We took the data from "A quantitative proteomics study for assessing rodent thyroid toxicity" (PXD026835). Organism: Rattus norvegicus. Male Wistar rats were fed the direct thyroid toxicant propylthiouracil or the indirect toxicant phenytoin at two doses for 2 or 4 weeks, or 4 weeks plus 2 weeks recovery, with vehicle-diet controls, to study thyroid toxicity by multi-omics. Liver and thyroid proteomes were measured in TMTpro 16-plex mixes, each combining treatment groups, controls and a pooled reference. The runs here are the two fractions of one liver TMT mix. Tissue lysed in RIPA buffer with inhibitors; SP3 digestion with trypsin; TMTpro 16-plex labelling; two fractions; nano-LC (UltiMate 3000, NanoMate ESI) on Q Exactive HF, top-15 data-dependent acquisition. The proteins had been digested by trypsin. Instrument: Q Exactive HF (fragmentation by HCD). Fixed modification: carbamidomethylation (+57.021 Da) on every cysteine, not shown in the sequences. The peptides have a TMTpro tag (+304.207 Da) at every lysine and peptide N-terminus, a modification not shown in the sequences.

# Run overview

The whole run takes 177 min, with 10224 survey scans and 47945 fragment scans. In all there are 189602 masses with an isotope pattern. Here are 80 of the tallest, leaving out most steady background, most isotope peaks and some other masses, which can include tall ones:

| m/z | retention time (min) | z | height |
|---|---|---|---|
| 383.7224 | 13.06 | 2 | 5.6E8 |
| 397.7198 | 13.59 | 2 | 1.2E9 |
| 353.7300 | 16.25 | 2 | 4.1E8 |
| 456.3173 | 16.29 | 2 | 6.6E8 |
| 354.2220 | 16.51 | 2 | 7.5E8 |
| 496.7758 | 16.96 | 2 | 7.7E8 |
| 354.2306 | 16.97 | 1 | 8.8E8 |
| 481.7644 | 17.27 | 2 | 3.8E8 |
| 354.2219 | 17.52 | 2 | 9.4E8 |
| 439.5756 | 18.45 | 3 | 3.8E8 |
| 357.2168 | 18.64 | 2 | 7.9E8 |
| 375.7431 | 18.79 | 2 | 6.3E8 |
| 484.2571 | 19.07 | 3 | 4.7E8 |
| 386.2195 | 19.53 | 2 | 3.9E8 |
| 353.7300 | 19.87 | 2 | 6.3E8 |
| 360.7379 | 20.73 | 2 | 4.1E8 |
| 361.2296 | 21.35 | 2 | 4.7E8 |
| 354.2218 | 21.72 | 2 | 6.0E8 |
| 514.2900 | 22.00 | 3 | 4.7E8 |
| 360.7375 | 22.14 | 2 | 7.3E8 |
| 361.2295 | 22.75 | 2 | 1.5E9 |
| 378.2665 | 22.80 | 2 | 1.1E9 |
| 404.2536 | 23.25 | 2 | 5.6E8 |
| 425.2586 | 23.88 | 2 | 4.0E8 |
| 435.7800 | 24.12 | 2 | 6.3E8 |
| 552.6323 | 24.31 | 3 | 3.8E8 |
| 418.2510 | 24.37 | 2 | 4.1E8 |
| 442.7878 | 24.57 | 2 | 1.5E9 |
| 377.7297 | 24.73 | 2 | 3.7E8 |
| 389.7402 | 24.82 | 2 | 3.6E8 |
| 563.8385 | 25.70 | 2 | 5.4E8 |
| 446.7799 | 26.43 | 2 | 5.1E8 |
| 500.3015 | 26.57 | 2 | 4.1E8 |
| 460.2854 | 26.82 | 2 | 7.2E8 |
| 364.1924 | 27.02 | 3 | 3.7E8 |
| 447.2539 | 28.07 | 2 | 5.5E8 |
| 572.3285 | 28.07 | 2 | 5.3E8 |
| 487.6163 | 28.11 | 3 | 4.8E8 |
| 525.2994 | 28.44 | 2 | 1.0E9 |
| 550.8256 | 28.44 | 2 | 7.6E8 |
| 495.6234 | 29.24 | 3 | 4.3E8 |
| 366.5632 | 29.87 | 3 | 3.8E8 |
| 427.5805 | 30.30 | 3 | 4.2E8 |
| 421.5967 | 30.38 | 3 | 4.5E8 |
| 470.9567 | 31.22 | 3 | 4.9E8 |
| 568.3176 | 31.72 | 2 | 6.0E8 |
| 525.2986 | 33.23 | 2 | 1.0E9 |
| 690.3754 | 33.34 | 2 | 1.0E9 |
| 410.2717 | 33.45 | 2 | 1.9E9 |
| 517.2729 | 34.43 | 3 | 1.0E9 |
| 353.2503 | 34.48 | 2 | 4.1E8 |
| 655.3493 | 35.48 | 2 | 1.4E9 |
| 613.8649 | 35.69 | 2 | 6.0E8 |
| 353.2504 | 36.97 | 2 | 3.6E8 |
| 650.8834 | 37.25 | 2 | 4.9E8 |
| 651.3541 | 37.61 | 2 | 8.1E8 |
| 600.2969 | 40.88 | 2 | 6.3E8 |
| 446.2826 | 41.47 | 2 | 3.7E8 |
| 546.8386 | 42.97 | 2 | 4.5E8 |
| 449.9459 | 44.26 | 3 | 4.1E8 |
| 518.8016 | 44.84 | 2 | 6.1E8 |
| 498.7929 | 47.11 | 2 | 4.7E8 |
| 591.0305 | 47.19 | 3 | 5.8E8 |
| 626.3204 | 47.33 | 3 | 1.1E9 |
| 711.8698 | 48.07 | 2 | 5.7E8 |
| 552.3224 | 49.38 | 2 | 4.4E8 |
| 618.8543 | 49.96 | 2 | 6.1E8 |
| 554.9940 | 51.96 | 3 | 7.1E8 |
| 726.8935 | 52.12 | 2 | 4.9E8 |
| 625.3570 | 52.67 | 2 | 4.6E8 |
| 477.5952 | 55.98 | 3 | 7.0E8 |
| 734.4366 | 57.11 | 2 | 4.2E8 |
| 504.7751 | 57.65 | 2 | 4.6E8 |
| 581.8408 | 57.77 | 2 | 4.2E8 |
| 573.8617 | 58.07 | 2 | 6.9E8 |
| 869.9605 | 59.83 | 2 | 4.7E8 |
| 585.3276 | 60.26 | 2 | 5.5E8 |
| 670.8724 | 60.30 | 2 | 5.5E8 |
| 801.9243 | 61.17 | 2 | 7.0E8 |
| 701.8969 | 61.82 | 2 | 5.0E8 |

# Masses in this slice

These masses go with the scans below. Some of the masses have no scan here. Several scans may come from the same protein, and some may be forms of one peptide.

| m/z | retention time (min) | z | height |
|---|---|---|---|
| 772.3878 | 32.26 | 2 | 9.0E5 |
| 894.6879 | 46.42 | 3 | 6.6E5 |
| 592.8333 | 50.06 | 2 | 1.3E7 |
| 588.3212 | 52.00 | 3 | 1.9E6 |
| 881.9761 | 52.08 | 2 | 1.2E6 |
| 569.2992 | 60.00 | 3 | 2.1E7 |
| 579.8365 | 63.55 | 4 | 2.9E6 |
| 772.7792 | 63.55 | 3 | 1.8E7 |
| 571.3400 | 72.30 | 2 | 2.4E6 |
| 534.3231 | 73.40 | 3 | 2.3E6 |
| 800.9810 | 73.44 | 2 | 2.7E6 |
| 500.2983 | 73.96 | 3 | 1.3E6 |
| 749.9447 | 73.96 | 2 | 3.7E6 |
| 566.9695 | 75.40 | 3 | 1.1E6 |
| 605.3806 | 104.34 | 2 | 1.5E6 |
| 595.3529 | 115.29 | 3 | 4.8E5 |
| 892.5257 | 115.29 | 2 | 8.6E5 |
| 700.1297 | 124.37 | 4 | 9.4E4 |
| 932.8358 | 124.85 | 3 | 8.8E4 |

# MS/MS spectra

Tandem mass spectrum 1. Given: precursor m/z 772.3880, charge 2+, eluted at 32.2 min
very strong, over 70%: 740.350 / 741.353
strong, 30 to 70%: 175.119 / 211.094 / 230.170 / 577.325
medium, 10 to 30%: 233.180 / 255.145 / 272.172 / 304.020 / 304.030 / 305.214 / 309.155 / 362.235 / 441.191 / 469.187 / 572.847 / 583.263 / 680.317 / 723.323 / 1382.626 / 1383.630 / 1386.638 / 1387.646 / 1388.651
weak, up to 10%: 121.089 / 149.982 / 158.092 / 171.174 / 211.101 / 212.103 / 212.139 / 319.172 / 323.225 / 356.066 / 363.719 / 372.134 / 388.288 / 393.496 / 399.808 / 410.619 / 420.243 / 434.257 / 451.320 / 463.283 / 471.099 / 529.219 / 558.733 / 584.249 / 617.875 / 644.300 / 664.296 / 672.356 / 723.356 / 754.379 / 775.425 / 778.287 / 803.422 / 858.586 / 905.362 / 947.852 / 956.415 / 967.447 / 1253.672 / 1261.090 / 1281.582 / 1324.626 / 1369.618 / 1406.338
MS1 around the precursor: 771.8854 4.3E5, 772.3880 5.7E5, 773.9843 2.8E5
Putative IDs: no peptide assigned

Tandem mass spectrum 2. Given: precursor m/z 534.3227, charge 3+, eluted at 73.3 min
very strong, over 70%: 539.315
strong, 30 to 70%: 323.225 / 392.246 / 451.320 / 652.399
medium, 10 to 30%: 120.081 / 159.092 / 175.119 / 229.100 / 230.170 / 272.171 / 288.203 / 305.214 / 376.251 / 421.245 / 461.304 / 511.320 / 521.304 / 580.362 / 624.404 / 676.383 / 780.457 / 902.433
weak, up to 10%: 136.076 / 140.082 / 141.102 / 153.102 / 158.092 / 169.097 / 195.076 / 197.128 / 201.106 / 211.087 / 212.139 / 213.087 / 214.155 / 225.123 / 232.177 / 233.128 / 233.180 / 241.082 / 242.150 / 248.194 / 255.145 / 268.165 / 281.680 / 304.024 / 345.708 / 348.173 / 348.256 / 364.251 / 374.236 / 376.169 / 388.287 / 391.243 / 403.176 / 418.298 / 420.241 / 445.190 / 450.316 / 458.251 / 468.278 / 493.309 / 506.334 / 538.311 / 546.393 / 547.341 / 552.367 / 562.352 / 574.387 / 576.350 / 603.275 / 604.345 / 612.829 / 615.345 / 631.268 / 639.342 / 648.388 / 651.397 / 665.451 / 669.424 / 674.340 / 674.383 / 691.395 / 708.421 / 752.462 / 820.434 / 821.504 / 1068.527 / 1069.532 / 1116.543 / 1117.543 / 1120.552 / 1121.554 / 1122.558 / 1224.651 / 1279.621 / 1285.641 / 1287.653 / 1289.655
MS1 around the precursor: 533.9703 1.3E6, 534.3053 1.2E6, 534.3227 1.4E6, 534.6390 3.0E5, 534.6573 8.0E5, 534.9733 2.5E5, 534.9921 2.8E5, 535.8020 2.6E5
Putative IDs:
1) SFIQLQEK [firm]
Ions assigned:
  539.315 b2
  451.320 y1
  652.399 b3
  392.246 b1
  580.362 y2
  305.214 tag ion
  780.457 b4
  120.081 imm(F)
  511.320 a2
  521.304 b2-H2O
  624.404 a3
  691.395 y3-NH3
  562.352 y2-H2O
  708.421 y3
  345.708 y3-H2O^2+
  242.150 internal-IQ
  364.251 a1
  752.462 a4
  821.504 y4
  214.155 internal-IQ-CO
  281.680 y2-H2O^2+

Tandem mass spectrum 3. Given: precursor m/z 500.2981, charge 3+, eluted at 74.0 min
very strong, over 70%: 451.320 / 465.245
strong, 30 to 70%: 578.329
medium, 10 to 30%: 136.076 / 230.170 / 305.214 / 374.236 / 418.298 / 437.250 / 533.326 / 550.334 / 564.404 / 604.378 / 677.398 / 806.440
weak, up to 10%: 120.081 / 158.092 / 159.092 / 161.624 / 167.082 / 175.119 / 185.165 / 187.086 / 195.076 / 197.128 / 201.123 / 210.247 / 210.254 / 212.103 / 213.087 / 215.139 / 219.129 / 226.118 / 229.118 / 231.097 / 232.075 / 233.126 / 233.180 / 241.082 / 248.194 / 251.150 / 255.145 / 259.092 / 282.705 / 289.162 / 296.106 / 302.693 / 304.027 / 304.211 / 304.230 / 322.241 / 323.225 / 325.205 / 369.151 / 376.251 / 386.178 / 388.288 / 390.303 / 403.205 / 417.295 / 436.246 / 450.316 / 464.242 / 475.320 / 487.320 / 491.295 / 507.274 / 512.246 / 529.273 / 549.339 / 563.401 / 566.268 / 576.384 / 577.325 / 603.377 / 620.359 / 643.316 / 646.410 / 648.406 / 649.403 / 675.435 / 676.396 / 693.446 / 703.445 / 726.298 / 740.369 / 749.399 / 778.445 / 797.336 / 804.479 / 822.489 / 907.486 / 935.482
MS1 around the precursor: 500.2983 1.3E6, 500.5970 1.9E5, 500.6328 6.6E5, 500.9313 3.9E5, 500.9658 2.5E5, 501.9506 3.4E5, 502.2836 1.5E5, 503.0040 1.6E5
Putative IDs:
1) CLVEELK [firm]
Ions assigned:
  465.245 b1
  451.320 y1
  578.329 b2
  677.398 b3
  564.404 y2
  550.334 a2
  305.214 tag ion
  806.440 b4
  437.250 a1
  241.082 internal-EE-H2O
  649.403 a3
  693.446 y3
  259.092 internal-EE
  231.097 internal-EE-CO
  822.489 y4
  935.482 b5
  229.118 internal-VE
  675.435 y3-H2O
  282.705 y2^2+
  804.479 y4-H2O
  201.123 internal-VE-CO
  778.445 a4
  907.486 a5
Likely interfering peptide: LWVACYNGGR (3+), giving y1 175.119, y3 289.162, y4 403.205, y5 566.268, b2 604.378, b3 703.445, y6 726.298, y7 797.336

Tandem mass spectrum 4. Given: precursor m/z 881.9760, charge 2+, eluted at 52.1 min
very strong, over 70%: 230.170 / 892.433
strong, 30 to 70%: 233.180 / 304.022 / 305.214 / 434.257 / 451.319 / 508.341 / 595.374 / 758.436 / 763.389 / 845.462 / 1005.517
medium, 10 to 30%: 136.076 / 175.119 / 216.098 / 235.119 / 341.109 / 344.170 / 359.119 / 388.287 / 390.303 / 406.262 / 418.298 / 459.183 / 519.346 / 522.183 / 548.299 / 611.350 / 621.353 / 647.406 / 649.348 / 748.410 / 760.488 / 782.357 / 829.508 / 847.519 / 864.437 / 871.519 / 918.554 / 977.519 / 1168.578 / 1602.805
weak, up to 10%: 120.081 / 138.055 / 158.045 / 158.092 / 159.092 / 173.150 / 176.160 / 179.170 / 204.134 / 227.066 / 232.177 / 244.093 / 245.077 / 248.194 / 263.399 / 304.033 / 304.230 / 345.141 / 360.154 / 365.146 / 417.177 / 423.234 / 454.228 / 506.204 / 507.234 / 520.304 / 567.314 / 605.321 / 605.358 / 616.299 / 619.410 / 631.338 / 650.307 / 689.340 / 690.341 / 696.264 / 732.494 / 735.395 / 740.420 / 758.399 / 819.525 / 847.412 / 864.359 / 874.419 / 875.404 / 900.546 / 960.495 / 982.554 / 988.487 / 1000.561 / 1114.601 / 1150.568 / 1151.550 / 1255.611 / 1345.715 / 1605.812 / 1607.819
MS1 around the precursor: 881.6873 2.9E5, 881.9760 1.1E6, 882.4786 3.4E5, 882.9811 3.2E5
Putative IDs:
1) ENTNEIYSGK [firm]
Ions assigned:
  892.433 b5
  305.214 tag ion
  434.257 b1
  595.374 y3
  758.436 y4
  451.319 y1
  1005.517 b6
  508.341 y2
  763.389 b4
  548.299 b2
  864.437 a5
  406.262 a1
  649.348 b3
  871.519 y5
  1168.578 b7
  977.519 a6
  136.076 imm(Y)
  459.183 internal-NTNE
  621.353 a3
  216.098 internal-NT
  875.404 b5-NH3
  735.395 a4
  988.487 b6-NH3
  520.304 a2
  1000.561 y6
  244.093 internal-NE
  1255.611 b8
  874.419 b5-H2O
  1151.550 b7-NH3
  982.554 y6-H2O
  1150.568 b7-H2O
  1114.601 y7
  345.141 internal-TNE
  740.420 y4-H2O
  631.338 b3-H2O

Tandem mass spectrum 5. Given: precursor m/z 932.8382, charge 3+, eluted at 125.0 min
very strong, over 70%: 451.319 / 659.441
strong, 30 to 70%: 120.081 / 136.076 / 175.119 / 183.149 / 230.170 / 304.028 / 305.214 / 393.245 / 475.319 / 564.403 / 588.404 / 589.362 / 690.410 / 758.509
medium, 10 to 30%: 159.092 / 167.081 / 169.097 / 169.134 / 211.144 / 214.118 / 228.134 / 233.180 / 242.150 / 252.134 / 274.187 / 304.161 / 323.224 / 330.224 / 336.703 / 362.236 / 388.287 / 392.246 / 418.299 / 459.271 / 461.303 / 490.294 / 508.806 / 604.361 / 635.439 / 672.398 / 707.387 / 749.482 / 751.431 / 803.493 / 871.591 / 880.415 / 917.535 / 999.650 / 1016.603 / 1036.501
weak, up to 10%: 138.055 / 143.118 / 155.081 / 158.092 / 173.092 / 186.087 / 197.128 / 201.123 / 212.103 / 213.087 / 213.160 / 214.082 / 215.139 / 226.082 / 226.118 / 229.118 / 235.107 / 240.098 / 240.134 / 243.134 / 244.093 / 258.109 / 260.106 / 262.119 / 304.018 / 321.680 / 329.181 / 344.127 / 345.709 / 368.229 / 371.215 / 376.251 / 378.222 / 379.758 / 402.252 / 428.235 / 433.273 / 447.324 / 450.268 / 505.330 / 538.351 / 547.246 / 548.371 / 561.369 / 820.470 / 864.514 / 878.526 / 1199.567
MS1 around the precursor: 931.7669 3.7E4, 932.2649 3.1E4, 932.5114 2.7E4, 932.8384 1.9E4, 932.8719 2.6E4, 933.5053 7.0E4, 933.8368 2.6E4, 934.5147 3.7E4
Putative IDs:
1) GIIAVLQPIMQEYGVSFVNEER [firm]
Ions assigned:
  659.441 b4
  120.081 imm(F)
  758.509 b5
  136.076 imm(Y)
  475.319 b2
  305.214 tag ion
  588.404 b3
  175.119 y1
  880.415 y7
  362.236 b1
  304.161 y2
  871.591 b6
  1036.501 y9
  999.650 b7
  447.324 a2
  1199.567 y10
  547.246 y4
  158.092 y1-NH3

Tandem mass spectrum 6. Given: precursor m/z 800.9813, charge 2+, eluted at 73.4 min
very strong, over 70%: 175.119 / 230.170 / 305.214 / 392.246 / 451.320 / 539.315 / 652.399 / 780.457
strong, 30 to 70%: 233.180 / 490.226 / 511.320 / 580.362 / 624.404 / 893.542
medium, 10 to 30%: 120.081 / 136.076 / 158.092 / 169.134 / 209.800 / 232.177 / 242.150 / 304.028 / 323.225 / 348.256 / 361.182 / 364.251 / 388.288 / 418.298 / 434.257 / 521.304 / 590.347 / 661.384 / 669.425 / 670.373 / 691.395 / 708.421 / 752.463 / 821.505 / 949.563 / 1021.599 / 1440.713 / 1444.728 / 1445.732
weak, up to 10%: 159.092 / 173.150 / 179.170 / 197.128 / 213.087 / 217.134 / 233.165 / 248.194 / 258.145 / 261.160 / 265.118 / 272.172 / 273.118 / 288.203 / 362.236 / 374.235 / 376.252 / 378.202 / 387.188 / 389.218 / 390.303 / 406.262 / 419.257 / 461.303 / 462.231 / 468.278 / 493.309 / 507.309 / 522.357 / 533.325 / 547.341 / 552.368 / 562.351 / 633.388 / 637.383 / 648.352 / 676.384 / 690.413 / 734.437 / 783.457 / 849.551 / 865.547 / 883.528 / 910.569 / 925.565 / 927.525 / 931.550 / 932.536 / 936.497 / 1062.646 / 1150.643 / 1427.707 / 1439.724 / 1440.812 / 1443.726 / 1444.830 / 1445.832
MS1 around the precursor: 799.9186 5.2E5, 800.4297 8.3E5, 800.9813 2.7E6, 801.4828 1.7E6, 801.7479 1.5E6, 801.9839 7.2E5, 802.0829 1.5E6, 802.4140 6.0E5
Same neutral mass as scan 2, in a different charge state and at about the same time. Shared peaks include scan 2's b1, b2, b3, b4, y1, y2, y3 and y4.
Putative IDs:
1) SFIQLQEK [firm]
Ions assigned:
  539.315 b2
  780.457 b4
  392.246 b1
  305.214 tag ion
  451.320 y1
  652.399 b3
  511.320 a2
  580.362 y2
  624.404 a3
  893.542 b5
  708.421 y3
  821.505 y4
  364.251 a1
  120.081 imm(F)
  521.304 b2-H2O
  1021.599 b6
  242.150 internal-IQ
  949.563 y5
  691.395 y3-NH3
  752.463 a4
  389.218 internal-FIQ
  865.547 a5
  932.536 y5-NH3
  562.351 y2-H2O
  1150.643 b7
  233.165 internal-FI-CO
  690.413 y3-H2O
  261.160 internal-FI
  1062.646 y6
  931.550 y5-H2O
Likely interfering peptide: TTYLVLDEADR (2+), giving y1 175.119, y3 361.182, y4 490.226, b2 507.309, b3 670.373, b4 783.457

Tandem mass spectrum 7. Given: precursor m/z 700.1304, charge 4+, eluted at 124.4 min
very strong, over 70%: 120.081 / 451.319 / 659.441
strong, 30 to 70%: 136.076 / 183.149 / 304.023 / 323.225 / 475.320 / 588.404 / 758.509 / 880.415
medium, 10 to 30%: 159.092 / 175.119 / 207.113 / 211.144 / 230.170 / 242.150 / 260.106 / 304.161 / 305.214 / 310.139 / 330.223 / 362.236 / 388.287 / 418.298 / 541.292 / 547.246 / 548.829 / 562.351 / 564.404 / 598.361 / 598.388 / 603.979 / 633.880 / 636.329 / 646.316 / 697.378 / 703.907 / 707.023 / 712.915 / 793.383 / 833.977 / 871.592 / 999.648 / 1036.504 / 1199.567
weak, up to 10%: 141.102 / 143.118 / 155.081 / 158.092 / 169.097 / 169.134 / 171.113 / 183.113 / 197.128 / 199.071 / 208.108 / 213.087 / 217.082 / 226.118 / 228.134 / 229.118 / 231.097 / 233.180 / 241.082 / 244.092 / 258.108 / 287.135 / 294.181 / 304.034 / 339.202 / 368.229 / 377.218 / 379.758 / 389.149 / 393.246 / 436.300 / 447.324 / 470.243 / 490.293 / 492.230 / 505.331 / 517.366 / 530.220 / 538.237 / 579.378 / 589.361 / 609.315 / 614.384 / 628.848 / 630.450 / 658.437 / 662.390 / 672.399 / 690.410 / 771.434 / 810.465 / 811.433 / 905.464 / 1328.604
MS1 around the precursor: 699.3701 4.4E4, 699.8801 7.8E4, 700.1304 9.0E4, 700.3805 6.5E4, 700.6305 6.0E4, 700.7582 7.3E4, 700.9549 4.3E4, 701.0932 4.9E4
Putative IDs:
1) GIIAVLQPIMQEYGVSFVNEER picked at isotope +1 [firm]
Ions assigned:
  659.441 b4
  120.081 imm(F)
  136.076 imm(Y)
  588.404 b3
  475.320 b2
  758.509 b5
  183.149 internal-PI-CO
  880.415 y7
  211.144 internal-PI
  175.119 y1
  646.316 y5
  305.214 tag ion
  362.236 b1
  304.161 y2
  547.246 y4
  260.106 internal-MQ
  871.592 b6
  1036.504 y9
  242.150 internal-LQ
  999.648 b7
  793.383 y6
  1199.567 y10
  530.220 y4-NH3
  226.118 internal-QP
  287.135 y2-NH3
  470.243 internal-QPIM
  143.118 internal-AV-CO
  258.108 internal-QE
  447.324 a2
  1328.604 y11
  158.092 y1-NH3
  171.113 internal-AV
  389.149 internal-MQE
  339.202 internal-LQP
  244.092 internal-NE

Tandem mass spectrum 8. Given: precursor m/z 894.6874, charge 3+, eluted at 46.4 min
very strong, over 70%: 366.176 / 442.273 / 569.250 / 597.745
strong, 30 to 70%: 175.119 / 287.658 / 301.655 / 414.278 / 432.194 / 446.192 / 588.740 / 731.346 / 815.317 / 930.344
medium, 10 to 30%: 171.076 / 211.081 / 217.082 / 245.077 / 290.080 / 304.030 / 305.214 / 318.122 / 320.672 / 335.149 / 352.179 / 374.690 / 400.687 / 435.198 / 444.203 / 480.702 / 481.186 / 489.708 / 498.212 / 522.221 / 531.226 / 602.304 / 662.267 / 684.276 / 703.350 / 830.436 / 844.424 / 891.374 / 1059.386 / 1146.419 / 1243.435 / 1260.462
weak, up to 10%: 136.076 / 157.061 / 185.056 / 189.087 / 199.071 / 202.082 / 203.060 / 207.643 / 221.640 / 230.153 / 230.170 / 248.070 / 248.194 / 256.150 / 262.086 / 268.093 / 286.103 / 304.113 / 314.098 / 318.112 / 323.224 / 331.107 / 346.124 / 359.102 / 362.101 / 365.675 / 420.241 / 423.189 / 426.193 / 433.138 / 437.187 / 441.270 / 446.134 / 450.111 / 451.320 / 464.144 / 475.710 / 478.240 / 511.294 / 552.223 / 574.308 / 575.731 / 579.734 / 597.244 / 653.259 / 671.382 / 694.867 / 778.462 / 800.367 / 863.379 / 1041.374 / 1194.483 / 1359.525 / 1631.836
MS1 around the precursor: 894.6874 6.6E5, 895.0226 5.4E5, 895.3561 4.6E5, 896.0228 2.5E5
Putative IDs:
1) HCECSTDEVNSEDMDAYCR [firm]
Ions assigned:
  569.250 y4
  442.273 b1
  597.745 b7^2+
  366.176 b3^2+
  446.192 b4^2+
  815.317 y6
  731.346 b3
  301.655 b2^2+
  414.278 a1
  930.344 y7
  175.119 y1
  588.740 b7-H2O^2+
  1260.462 y10
  318.122 y2-NH3
  602.304 b2
  684.276 y5
  662.267 b8^2+
  1146.419 y9
  498.212 y3
  305.214 tag ion
  1243.435 y10-NH3
  531.226 b6-H2O^2+
  245.077 internal-DE
  480.702 b5-H2O^2+
  489.708 b5^2+
  335.149 y2
  891.374 b4
  1059.386 y8
  290.080 internal-CE
  703.350 a3
  217.082 internal-TD
  481.186 y3-NH3
  171.076 internal-ST-H2O
  136.076 imm(Y)
  450.111 internal-CEC
  199.071 internal-TD-H2O
  221.640 b1^2+
  1194.483 b7
  574.308 a2
  189.087 internal-ST
  262.086 internal-CE-CO
  202.082 internal-NS
  286.103 internal-STD-H2O
  248.070 internal-CS
  1359.525 y11
  464.144 internal-CSTD
  863.379 a4
  552.223 y4-NH3
  346.124 internal-TDE
  1041.374 y8-H2O
  437.187 b4-H2O^2+
  362.101 internal-DMD
  653.259 b8-H2O^2+
  304.113 internal-STD
  433.138 internal-DMDA
  318.112 internal-MDA

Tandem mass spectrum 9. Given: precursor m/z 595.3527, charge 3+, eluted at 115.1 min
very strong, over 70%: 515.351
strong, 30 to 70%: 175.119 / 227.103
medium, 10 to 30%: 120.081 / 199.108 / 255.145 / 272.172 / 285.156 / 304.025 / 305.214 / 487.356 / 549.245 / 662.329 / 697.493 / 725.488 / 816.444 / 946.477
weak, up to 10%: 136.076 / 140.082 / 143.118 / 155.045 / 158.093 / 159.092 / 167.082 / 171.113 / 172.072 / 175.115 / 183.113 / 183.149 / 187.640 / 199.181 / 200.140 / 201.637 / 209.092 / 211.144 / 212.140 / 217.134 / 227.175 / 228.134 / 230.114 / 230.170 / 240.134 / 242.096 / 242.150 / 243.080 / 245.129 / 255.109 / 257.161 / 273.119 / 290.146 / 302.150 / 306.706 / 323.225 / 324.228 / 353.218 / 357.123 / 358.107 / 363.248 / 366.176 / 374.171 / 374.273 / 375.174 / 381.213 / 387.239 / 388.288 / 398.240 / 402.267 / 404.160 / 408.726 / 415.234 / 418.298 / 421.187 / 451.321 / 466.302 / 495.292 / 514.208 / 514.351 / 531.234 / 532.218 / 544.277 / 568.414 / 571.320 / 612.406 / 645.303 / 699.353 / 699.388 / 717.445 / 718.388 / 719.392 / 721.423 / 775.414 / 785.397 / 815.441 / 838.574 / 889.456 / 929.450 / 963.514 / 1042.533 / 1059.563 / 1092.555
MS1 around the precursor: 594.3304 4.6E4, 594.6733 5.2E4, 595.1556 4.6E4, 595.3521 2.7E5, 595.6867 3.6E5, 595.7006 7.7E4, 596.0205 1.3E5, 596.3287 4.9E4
Putative IDs:
1) PLPLLGNLLQMDR [firm]
Ions assigned:
  515.351 b2
  175.119 y1
  725.488 b4
  487.356 a2
  305.214 tag ion
  946.477 y8
  662.329 y5
  285.156 internal-LGN
  697.493 a4
  549.245 y4
  183.149 internal-LP-CO
  172.072 internal-GN
  158.093 y1-NH3
  421.187 y3
  242.150 internal-LQ
  273.119 y2-NH3
  211.144 internal-LP
  1059.563 y9
  404.160 y3-NH3
  889.456 y7
  929.450 y8-NH3
  775.414 y6
  200.140 internal-NL-CO
  532.218 y4-NH3
  290.146 y2
  531.234 y4-H2O
  171.113 internal-LG
  612.406 b3
  398.240 internal-LLGN
  228.134 internal-NL
  374.273 a1
  402.267 b1
  1042.533 y9-NH3
  324.228 internal-LPL
  227.175 internal-LL
  838.574 b5
  143.118 internal-LG-CO
  199.181 internal-LL-CO
  645.303 y5-NH3
  495.292 internal-PLLGN

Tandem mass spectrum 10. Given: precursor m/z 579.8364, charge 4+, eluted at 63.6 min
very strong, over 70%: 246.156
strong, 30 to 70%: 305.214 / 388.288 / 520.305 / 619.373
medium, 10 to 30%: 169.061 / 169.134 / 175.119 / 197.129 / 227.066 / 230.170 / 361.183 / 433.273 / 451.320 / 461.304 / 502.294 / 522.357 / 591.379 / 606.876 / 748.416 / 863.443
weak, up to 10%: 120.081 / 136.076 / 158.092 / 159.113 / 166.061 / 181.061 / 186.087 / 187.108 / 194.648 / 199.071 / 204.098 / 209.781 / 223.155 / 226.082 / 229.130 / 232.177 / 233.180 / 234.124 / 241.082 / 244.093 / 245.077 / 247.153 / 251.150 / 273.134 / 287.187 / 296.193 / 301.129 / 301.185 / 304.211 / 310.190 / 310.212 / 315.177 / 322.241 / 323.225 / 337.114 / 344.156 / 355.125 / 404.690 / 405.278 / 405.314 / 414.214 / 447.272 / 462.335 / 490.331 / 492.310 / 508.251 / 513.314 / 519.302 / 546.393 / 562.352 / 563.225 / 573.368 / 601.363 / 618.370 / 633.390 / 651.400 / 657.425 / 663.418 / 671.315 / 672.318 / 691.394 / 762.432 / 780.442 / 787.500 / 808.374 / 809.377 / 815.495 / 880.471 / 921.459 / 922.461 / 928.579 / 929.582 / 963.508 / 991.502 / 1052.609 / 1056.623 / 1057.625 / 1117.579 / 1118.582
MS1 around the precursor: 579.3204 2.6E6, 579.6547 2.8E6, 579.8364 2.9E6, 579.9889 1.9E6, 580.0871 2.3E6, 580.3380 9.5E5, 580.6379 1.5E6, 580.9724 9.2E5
Putative IDs:
1) QSVEDQIKEEAK [firm]
Ions assigned:
  619.373 b3
  305.214 tag ion
  520.305 b2
  451.320 y1
  522.357 y2
  433.273 b1
  502.294 b2-H2O
  591.379 a3
  748.416 b4
  863.443 b5
  606.876 y5^2+
  991.502 b6
  601.363 b3-H2O
  651.400 y3
  780.442 y4
  492.310 a2
  691.394 internal-KEE
  405.278 a1
  633.390 y3-H2O
  762.432 y4-H2O
  963.508 a6
  663.418 y6^2+

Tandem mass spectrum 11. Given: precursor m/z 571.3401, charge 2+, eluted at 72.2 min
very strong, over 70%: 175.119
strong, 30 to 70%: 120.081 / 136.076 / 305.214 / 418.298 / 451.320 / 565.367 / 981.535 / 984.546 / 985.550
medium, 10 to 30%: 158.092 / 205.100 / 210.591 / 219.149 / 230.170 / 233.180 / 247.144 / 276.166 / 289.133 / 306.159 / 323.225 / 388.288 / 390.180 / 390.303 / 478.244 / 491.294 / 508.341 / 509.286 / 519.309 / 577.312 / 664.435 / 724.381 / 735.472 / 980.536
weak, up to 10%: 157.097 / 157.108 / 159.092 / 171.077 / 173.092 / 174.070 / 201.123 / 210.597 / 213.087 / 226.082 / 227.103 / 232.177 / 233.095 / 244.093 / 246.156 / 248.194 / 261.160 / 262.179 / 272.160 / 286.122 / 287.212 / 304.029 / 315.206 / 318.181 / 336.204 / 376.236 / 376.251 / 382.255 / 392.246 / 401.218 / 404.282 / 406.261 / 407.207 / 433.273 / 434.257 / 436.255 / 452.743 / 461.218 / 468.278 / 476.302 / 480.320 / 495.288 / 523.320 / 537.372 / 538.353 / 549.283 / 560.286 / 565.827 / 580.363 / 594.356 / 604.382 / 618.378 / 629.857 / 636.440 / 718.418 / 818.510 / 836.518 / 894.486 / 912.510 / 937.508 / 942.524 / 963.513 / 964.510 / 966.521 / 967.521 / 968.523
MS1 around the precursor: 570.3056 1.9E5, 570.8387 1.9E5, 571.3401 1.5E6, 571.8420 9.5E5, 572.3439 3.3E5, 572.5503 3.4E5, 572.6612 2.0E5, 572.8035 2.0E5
Putative IDs:
1) LFVATMR [firm]
Ions assigned:
  175.119 y1
  305.214 tag ion
  565.367 b2
  120.081 imm(F)
  418.298 b1
  664.435 b3
  158.092 y1-NH3
  289.133 y2-NH3
  735.472 b4
  390.303 a1
  724.381 y6
  306.159 y2
  478.244 y4
  577.312 y5
  390.180 y3-NH3
  461.218 y4-NH3
  318.181 internal-FVA
  407.207 y3
  537.372 a2
  818.510 b5-H2O
  636.440 a3
  272.160 internal-VAT
  836.518 b5
  157.108 y1-H2O
  560.286 y5-NH3

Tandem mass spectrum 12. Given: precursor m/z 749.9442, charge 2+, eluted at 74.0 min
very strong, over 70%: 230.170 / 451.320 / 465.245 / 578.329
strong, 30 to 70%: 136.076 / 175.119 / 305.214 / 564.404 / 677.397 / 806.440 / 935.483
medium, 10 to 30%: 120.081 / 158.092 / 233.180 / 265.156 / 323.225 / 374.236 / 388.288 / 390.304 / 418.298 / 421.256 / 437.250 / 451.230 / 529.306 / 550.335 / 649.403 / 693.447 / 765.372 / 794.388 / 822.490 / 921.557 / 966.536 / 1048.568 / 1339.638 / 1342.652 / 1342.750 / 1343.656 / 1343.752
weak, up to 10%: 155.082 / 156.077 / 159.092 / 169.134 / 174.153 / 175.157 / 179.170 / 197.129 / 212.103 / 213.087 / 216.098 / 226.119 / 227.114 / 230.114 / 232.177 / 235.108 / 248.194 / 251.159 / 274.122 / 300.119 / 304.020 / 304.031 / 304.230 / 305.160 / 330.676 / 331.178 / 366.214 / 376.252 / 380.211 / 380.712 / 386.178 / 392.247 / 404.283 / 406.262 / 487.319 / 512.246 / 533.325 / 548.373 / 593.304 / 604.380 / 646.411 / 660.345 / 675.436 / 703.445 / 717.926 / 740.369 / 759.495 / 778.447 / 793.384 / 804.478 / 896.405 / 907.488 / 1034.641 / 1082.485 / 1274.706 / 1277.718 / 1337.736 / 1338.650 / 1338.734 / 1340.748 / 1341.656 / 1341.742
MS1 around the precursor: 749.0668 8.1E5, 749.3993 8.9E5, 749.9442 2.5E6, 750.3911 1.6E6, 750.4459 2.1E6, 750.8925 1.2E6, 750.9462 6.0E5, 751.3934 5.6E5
Same neutral mass as scan 3, in a different charge state and at about the same time. The peaks in common include that scan's b2, b3, b4, b5, y1, y2, y3 and y4.
Putative IDs:
1) CLVEELK [firm]
Ions assigned:
  465.245 b1
  451.320 y1
  578.329 b2
  305.214 tag ion
  677.397 b3
  935.483 b5
  806.440 b4
  564.404 y2
  550.335 a2
  437.250 a1
  693.447 y3
  822.490 y4
  649.403 a3
  1048.568 b6
  921.557 y5
  907.488 a5
  675.436 y3-H2O
  778.447 a4
  804.478 y4-H2O
  1034.641 y6

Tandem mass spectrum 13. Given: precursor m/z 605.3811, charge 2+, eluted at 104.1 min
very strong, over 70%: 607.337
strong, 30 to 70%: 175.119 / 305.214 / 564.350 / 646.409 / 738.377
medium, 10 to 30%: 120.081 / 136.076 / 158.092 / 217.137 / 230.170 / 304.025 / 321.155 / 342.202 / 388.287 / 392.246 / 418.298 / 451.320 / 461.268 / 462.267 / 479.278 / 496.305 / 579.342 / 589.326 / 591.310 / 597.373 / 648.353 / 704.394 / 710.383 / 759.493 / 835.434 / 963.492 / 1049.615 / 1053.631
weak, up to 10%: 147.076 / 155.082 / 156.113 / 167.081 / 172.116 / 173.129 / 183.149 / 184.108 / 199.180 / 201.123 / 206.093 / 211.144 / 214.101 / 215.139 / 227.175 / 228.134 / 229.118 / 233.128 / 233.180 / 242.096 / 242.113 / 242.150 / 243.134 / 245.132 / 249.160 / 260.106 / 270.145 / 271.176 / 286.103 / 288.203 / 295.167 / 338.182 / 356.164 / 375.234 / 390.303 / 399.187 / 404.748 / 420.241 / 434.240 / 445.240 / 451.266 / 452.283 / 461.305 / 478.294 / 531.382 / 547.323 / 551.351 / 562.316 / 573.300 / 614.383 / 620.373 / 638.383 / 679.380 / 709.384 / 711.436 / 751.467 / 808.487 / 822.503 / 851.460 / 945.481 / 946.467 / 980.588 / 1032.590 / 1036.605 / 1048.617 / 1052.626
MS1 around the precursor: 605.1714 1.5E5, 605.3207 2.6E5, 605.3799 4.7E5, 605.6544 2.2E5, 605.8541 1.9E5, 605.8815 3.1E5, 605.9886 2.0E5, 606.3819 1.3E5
Putative IDs:
1) LLDLLYR [firm]
Ions assigned:
  175.119 y1
  564.350 y4
  646.409 b3
  305.214 tag ion
  136.076 imm(Y)
  321.155 y2-NH3
  158.092 y1-NH3
  418.298 b1
  759.493 b4
  342.202 internal-LDL
  338.182 y2
  390.303 a1
  434.240 y3-NH3
  531.382 b2
  547.323 y4-NH3
  679.380 y5
  451.266 y3
Likely interfering peptide: SSQMLQMLESSLR (3+), giving y2 288.203, y3 375.234, y4 462.267, b2 479.278, y5 591.310, b3 607.337, y6 704.394, b4 738.377, y7 835.434, b5 851.460, y8 963.492

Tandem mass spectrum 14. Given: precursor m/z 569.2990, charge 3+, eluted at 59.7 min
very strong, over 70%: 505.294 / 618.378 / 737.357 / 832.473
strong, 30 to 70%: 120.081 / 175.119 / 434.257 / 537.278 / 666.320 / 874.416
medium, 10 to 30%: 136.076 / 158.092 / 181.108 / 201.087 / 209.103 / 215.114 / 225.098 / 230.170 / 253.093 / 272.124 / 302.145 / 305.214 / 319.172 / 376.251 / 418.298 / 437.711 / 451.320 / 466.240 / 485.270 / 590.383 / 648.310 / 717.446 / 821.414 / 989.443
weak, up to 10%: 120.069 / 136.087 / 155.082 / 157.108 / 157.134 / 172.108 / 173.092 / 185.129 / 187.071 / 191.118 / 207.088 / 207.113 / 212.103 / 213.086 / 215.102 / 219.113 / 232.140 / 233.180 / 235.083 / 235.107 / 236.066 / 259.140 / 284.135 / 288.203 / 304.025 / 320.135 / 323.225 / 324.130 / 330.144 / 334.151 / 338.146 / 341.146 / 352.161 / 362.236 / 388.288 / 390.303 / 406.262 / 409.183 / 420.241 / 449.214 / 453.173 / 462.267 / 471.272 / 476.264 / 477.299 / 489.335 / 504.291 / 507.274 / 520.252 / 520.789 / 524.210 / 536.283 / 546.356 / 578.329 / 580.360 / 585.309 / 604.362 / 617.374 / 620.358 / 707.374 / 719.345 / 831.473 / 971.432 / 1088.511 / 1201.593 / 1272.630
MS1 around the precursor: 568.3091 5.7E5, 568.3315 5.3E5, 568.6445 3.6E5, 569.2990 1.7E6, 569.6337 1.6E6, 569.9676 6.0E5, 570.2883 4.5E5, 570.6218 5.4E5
Putative IDs:
1) EALVDHAEAFSGR [firm]
Ions assigned:
  505.294 b2
  618.378 b3
  737.357 y7
  832.473 b5
  537.278 y5
  666.320 y6
  434.257 b1
  175.119 y1
  874.416 y8
  120.081 imm(F)
  158.092 y1-NH3
  253.093 internal-DH
  305.214 tag ion
  302.145 y3-NH3
  209.103 internal-HA
  201.087 internal-AE
  989.443 y9
  225.098 internal-DH-CO
  717.446 b4
  272.124 internal-AEA
  466.240 y4
  485.270 b6^2+
  590.383 a3
  648.310 y6-H2O
  215.114 y2-NH3
  319.172 y3
  181.108 internal-HA-CO
  437.711 y8^2+
  477.299 a2
  449.214 y4-NH3
  324.130 internal-DHA
  1088.511 y10
  406.262 a1
  232.140 y2
  173.092 internal-AE-CO
  320.135 internal-HAE-H2O
  352.161 internal-VDH
  453.173 internal-DHAE
  235.107 internal-FS
  520.789 b7^2+
  585.309 b8^2+
  338.146 internal-HAE
  719.345 y7-H2O
  191.118 internal-AF-CO
  219.113 internal-AF
  476.264 b6-H2O^2+
  215.102 internal-VD
  1201.593 y11
  157.108 y1-H2O
  409.183 internal-HAEA
  520.252 y5-NH3
  1272.630 y12
  185.129 internal-AL
  157.134 internal-AL-CO
  971.432 y9-H2O
  207.113 internal-FS-CO

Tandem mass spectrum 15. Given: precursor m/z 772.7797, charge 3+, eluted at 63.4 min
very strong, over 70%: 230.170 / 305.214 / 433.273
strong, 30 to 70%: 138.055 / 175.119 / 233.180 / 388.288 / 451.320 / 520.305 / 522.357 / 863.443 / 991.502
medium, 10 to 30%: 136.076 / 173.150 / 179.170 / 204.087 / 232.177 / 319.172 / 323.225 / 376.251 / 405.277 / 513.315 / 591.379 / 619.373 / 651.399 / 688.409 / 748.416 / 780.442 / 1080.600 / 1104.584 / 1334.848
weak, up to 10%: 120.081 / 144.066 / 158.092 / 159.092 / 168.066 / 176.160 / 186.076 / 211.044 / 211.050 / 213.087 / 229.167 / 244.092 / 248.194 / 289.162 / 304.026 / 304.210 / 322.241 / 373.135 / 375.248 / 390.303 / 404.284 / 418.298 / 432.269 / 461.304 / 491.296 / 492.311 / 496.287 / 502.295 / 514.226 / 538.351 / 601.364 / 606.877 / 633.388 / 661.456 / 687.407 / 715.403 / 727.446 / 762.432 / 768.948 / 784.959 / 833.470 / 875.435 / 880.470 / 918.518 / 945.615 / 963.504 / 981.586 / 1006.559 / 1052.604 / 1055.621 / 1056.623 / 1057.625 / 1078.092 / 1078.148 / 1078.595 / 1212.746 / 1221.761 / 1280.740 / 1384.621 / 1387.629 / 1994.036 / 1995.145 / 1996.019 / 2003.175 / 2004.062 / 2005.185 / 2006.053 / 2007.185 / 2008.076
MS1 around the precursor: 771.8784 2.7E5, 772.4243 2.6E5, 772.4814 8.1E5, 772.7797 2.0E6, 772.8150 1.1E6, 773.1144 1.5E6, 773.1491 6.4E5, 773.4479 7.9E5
The same neutral mass as scan 10, at another charge and at about the same time. Shared peaks include that scan's b4, b5, b6, y1, y2, y3, y4 and y5^2+.
Putative IDs:
1) QSVEDQIKEEAK [firm]
Ions assigned:
  433.273 b1
  305.214 tag ion
  863.443 b5
  451.320 y1
  522.357 y2
  520.305 b2
  991.502 b6
  780.442 y4
  405.277 a1
  619.373 b3
  651.399 y3
  748.416 b4
  1104.584 b7
  591.379 a3
  1212.746 y5
  606.877 y5^2+
  762.432 y4-H2O
  601.364 b3-H2O
  502.295 b2-H2O
  963.504 a6
  768.948 b8^2+
  727.446 y7^2+
  833.470 b9^2+
  492.311 a2
  784.959 y8^2+
  633.388 y3-H2O
  373.135 internal-EDQ
Likely interfering peptide: KEDLYLKPIQR (3+), giving y1 175.119, y4 513.315, y5 945.615, b3 981.586, y7 1221.761, y8 1334.848

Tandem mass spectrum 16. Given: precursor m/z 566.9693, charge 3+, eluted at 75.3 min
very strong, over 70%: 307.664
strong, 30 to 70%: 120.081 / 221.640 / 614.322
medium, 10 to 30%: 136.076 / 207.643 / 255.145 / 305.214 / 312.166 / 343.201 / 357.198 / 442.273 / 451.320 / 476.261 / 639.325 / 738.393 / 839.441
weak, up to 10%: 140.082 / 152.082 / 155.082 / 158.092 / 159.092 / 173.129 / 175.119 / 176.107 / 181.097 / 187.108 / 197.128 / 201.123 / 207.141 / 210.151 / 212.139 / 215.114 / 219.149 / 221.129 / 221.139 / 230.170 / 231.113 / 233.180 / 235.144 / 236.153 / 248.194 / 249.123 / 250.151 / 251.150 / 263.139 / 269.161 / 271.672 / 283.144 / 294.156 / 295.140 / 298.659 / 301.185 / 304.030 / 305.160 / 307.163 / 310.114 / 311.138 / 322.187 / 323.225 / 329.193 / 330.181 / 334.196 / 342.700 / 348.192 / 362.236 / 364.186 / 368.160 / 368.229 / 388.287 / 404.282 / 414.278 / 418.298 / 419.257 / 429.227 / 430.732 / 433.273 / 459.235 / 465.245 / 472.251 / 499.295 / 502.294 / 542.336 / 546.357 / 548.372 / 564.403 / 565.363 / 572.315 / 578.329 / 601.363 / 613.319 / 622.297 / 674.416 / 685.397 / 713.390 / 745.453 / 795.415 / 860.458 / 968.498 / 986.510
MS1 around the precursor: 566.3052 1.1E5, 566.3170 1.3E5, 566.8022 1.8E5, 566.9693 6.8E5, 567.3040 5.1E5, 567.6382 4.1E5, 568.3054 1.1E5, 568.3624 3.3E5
Putative IDs:
1) HGDVFTVYFGPR [firm]
Ions assigned:
  307.664 b3^2+
  120.081 imm(F)
  614.322 b3
  221.640 b1^2+
  639.325 y5
  839.441 y7
  136.076 imm(Y)
  312.166 y3-NH3
  357.198 b4^2+
  476.261 y4
  738.393 y6
  255.145 y2-NH3
  305.214 tag ion
  442.273 b1
  175.119 y1
  250.151 b2^2+
  713.390 b4
  173.129 internal-TV-CO
  459.235 y4-NH3
  986.510 y8
  329.193 y3
  472.251 b6-H2O^2+
  231.113 internal-FT-H2O
  414.278 a1
  685.397 a4
  158.092 y1-NH3
  201.123 internal-TV
  499.295 b2
  283.144 internal-YF-CO
  298.659 b3-H2O^2+
  622.297 y5-NH3
  155.082 internal-GP
  235.144 internal-VY-CO
  249.123 internal-FT
  221.129 internal-FT-CO
  263.139 internal-VY
  364.186 internal-TVY
  311.138 internal-YF
  968.498 y8-H2O
  348.192 b4-H2O^2+
  430.732 b5^2+
  860.458 b5
  368.160 internal-YFG

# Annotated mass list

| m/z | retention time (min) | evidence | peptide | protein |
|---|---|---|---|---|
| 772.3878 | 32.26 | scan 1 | unknown | - |
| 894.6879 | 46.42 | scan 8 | HCECSTDEVNSEDMDAYCR | Itgb1 |
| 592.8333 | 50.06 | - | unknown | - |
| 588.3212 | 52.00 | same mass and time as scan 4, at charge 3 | ENTNEIYSGK | Itgb1 |
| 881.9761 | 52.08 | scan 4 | ENTNEIYSGK | Itgb1 |
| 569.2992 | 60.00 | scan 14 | EALVDHAEAFSGR | Cyp2b3 |
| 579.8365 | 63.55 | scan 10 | QSVEDQIKEEAK | Cyp2b3 |
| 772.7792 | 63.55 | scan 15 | QSVEDQIKEEAK | Cyp2b3 |
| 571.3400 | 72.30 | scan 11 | LFVATMR | Cyp2b3 |
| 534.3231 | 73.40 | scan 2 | SFIQLQEK | Cyp2b3 |
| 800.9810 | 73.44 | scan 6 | SFIQLQEK | Cyp2b3 |
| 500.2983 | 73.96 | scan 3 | CLVEELK | Cyp2b3 (or a close relative) |
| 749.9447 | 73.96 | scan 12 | CLVEELK | Cyp2b3 (or a close relative) |
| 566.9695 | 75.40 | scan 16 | HGDVFTVYFGPR | Cyp2b3 |
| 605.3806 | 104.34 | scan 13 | LLDLLYR | Cyp2b3 |
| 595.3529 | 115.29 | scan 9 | PLPLLGNLLQMDR | Cyp2b3 |
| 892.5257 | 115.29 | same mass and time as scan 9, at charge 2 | PLPLLGNLLQMDR | Cyp2b3 |
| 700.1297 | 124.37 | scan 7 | GIIAVLQPIMQEYGVSFVNEER picked at isotope +1 | Cyp2b3 |
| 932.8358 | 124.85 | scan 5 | GIIAVLQPIMQEYGVSFVNEER | Cyp2b3 |

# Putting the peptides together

- Scans 2, 3, 5, 6, 7, 9, 10, 11, 12, 13, 14, 15 and 16: 9 peptides of Cytochrome P450 2B3 (Cyp2b3, P13107). These scans cover residues 36-48, 54-73, 86-120, 127-133, 140-158 and 198-204 of its 491 residues. 1 of the peptides could also come from a close relative.
- Scans 4 and 8: 2 peptides of Integrin beta-1 (Itgb1, P49134). These scans cover residues 500-518 and 543-552 of its 799 residues.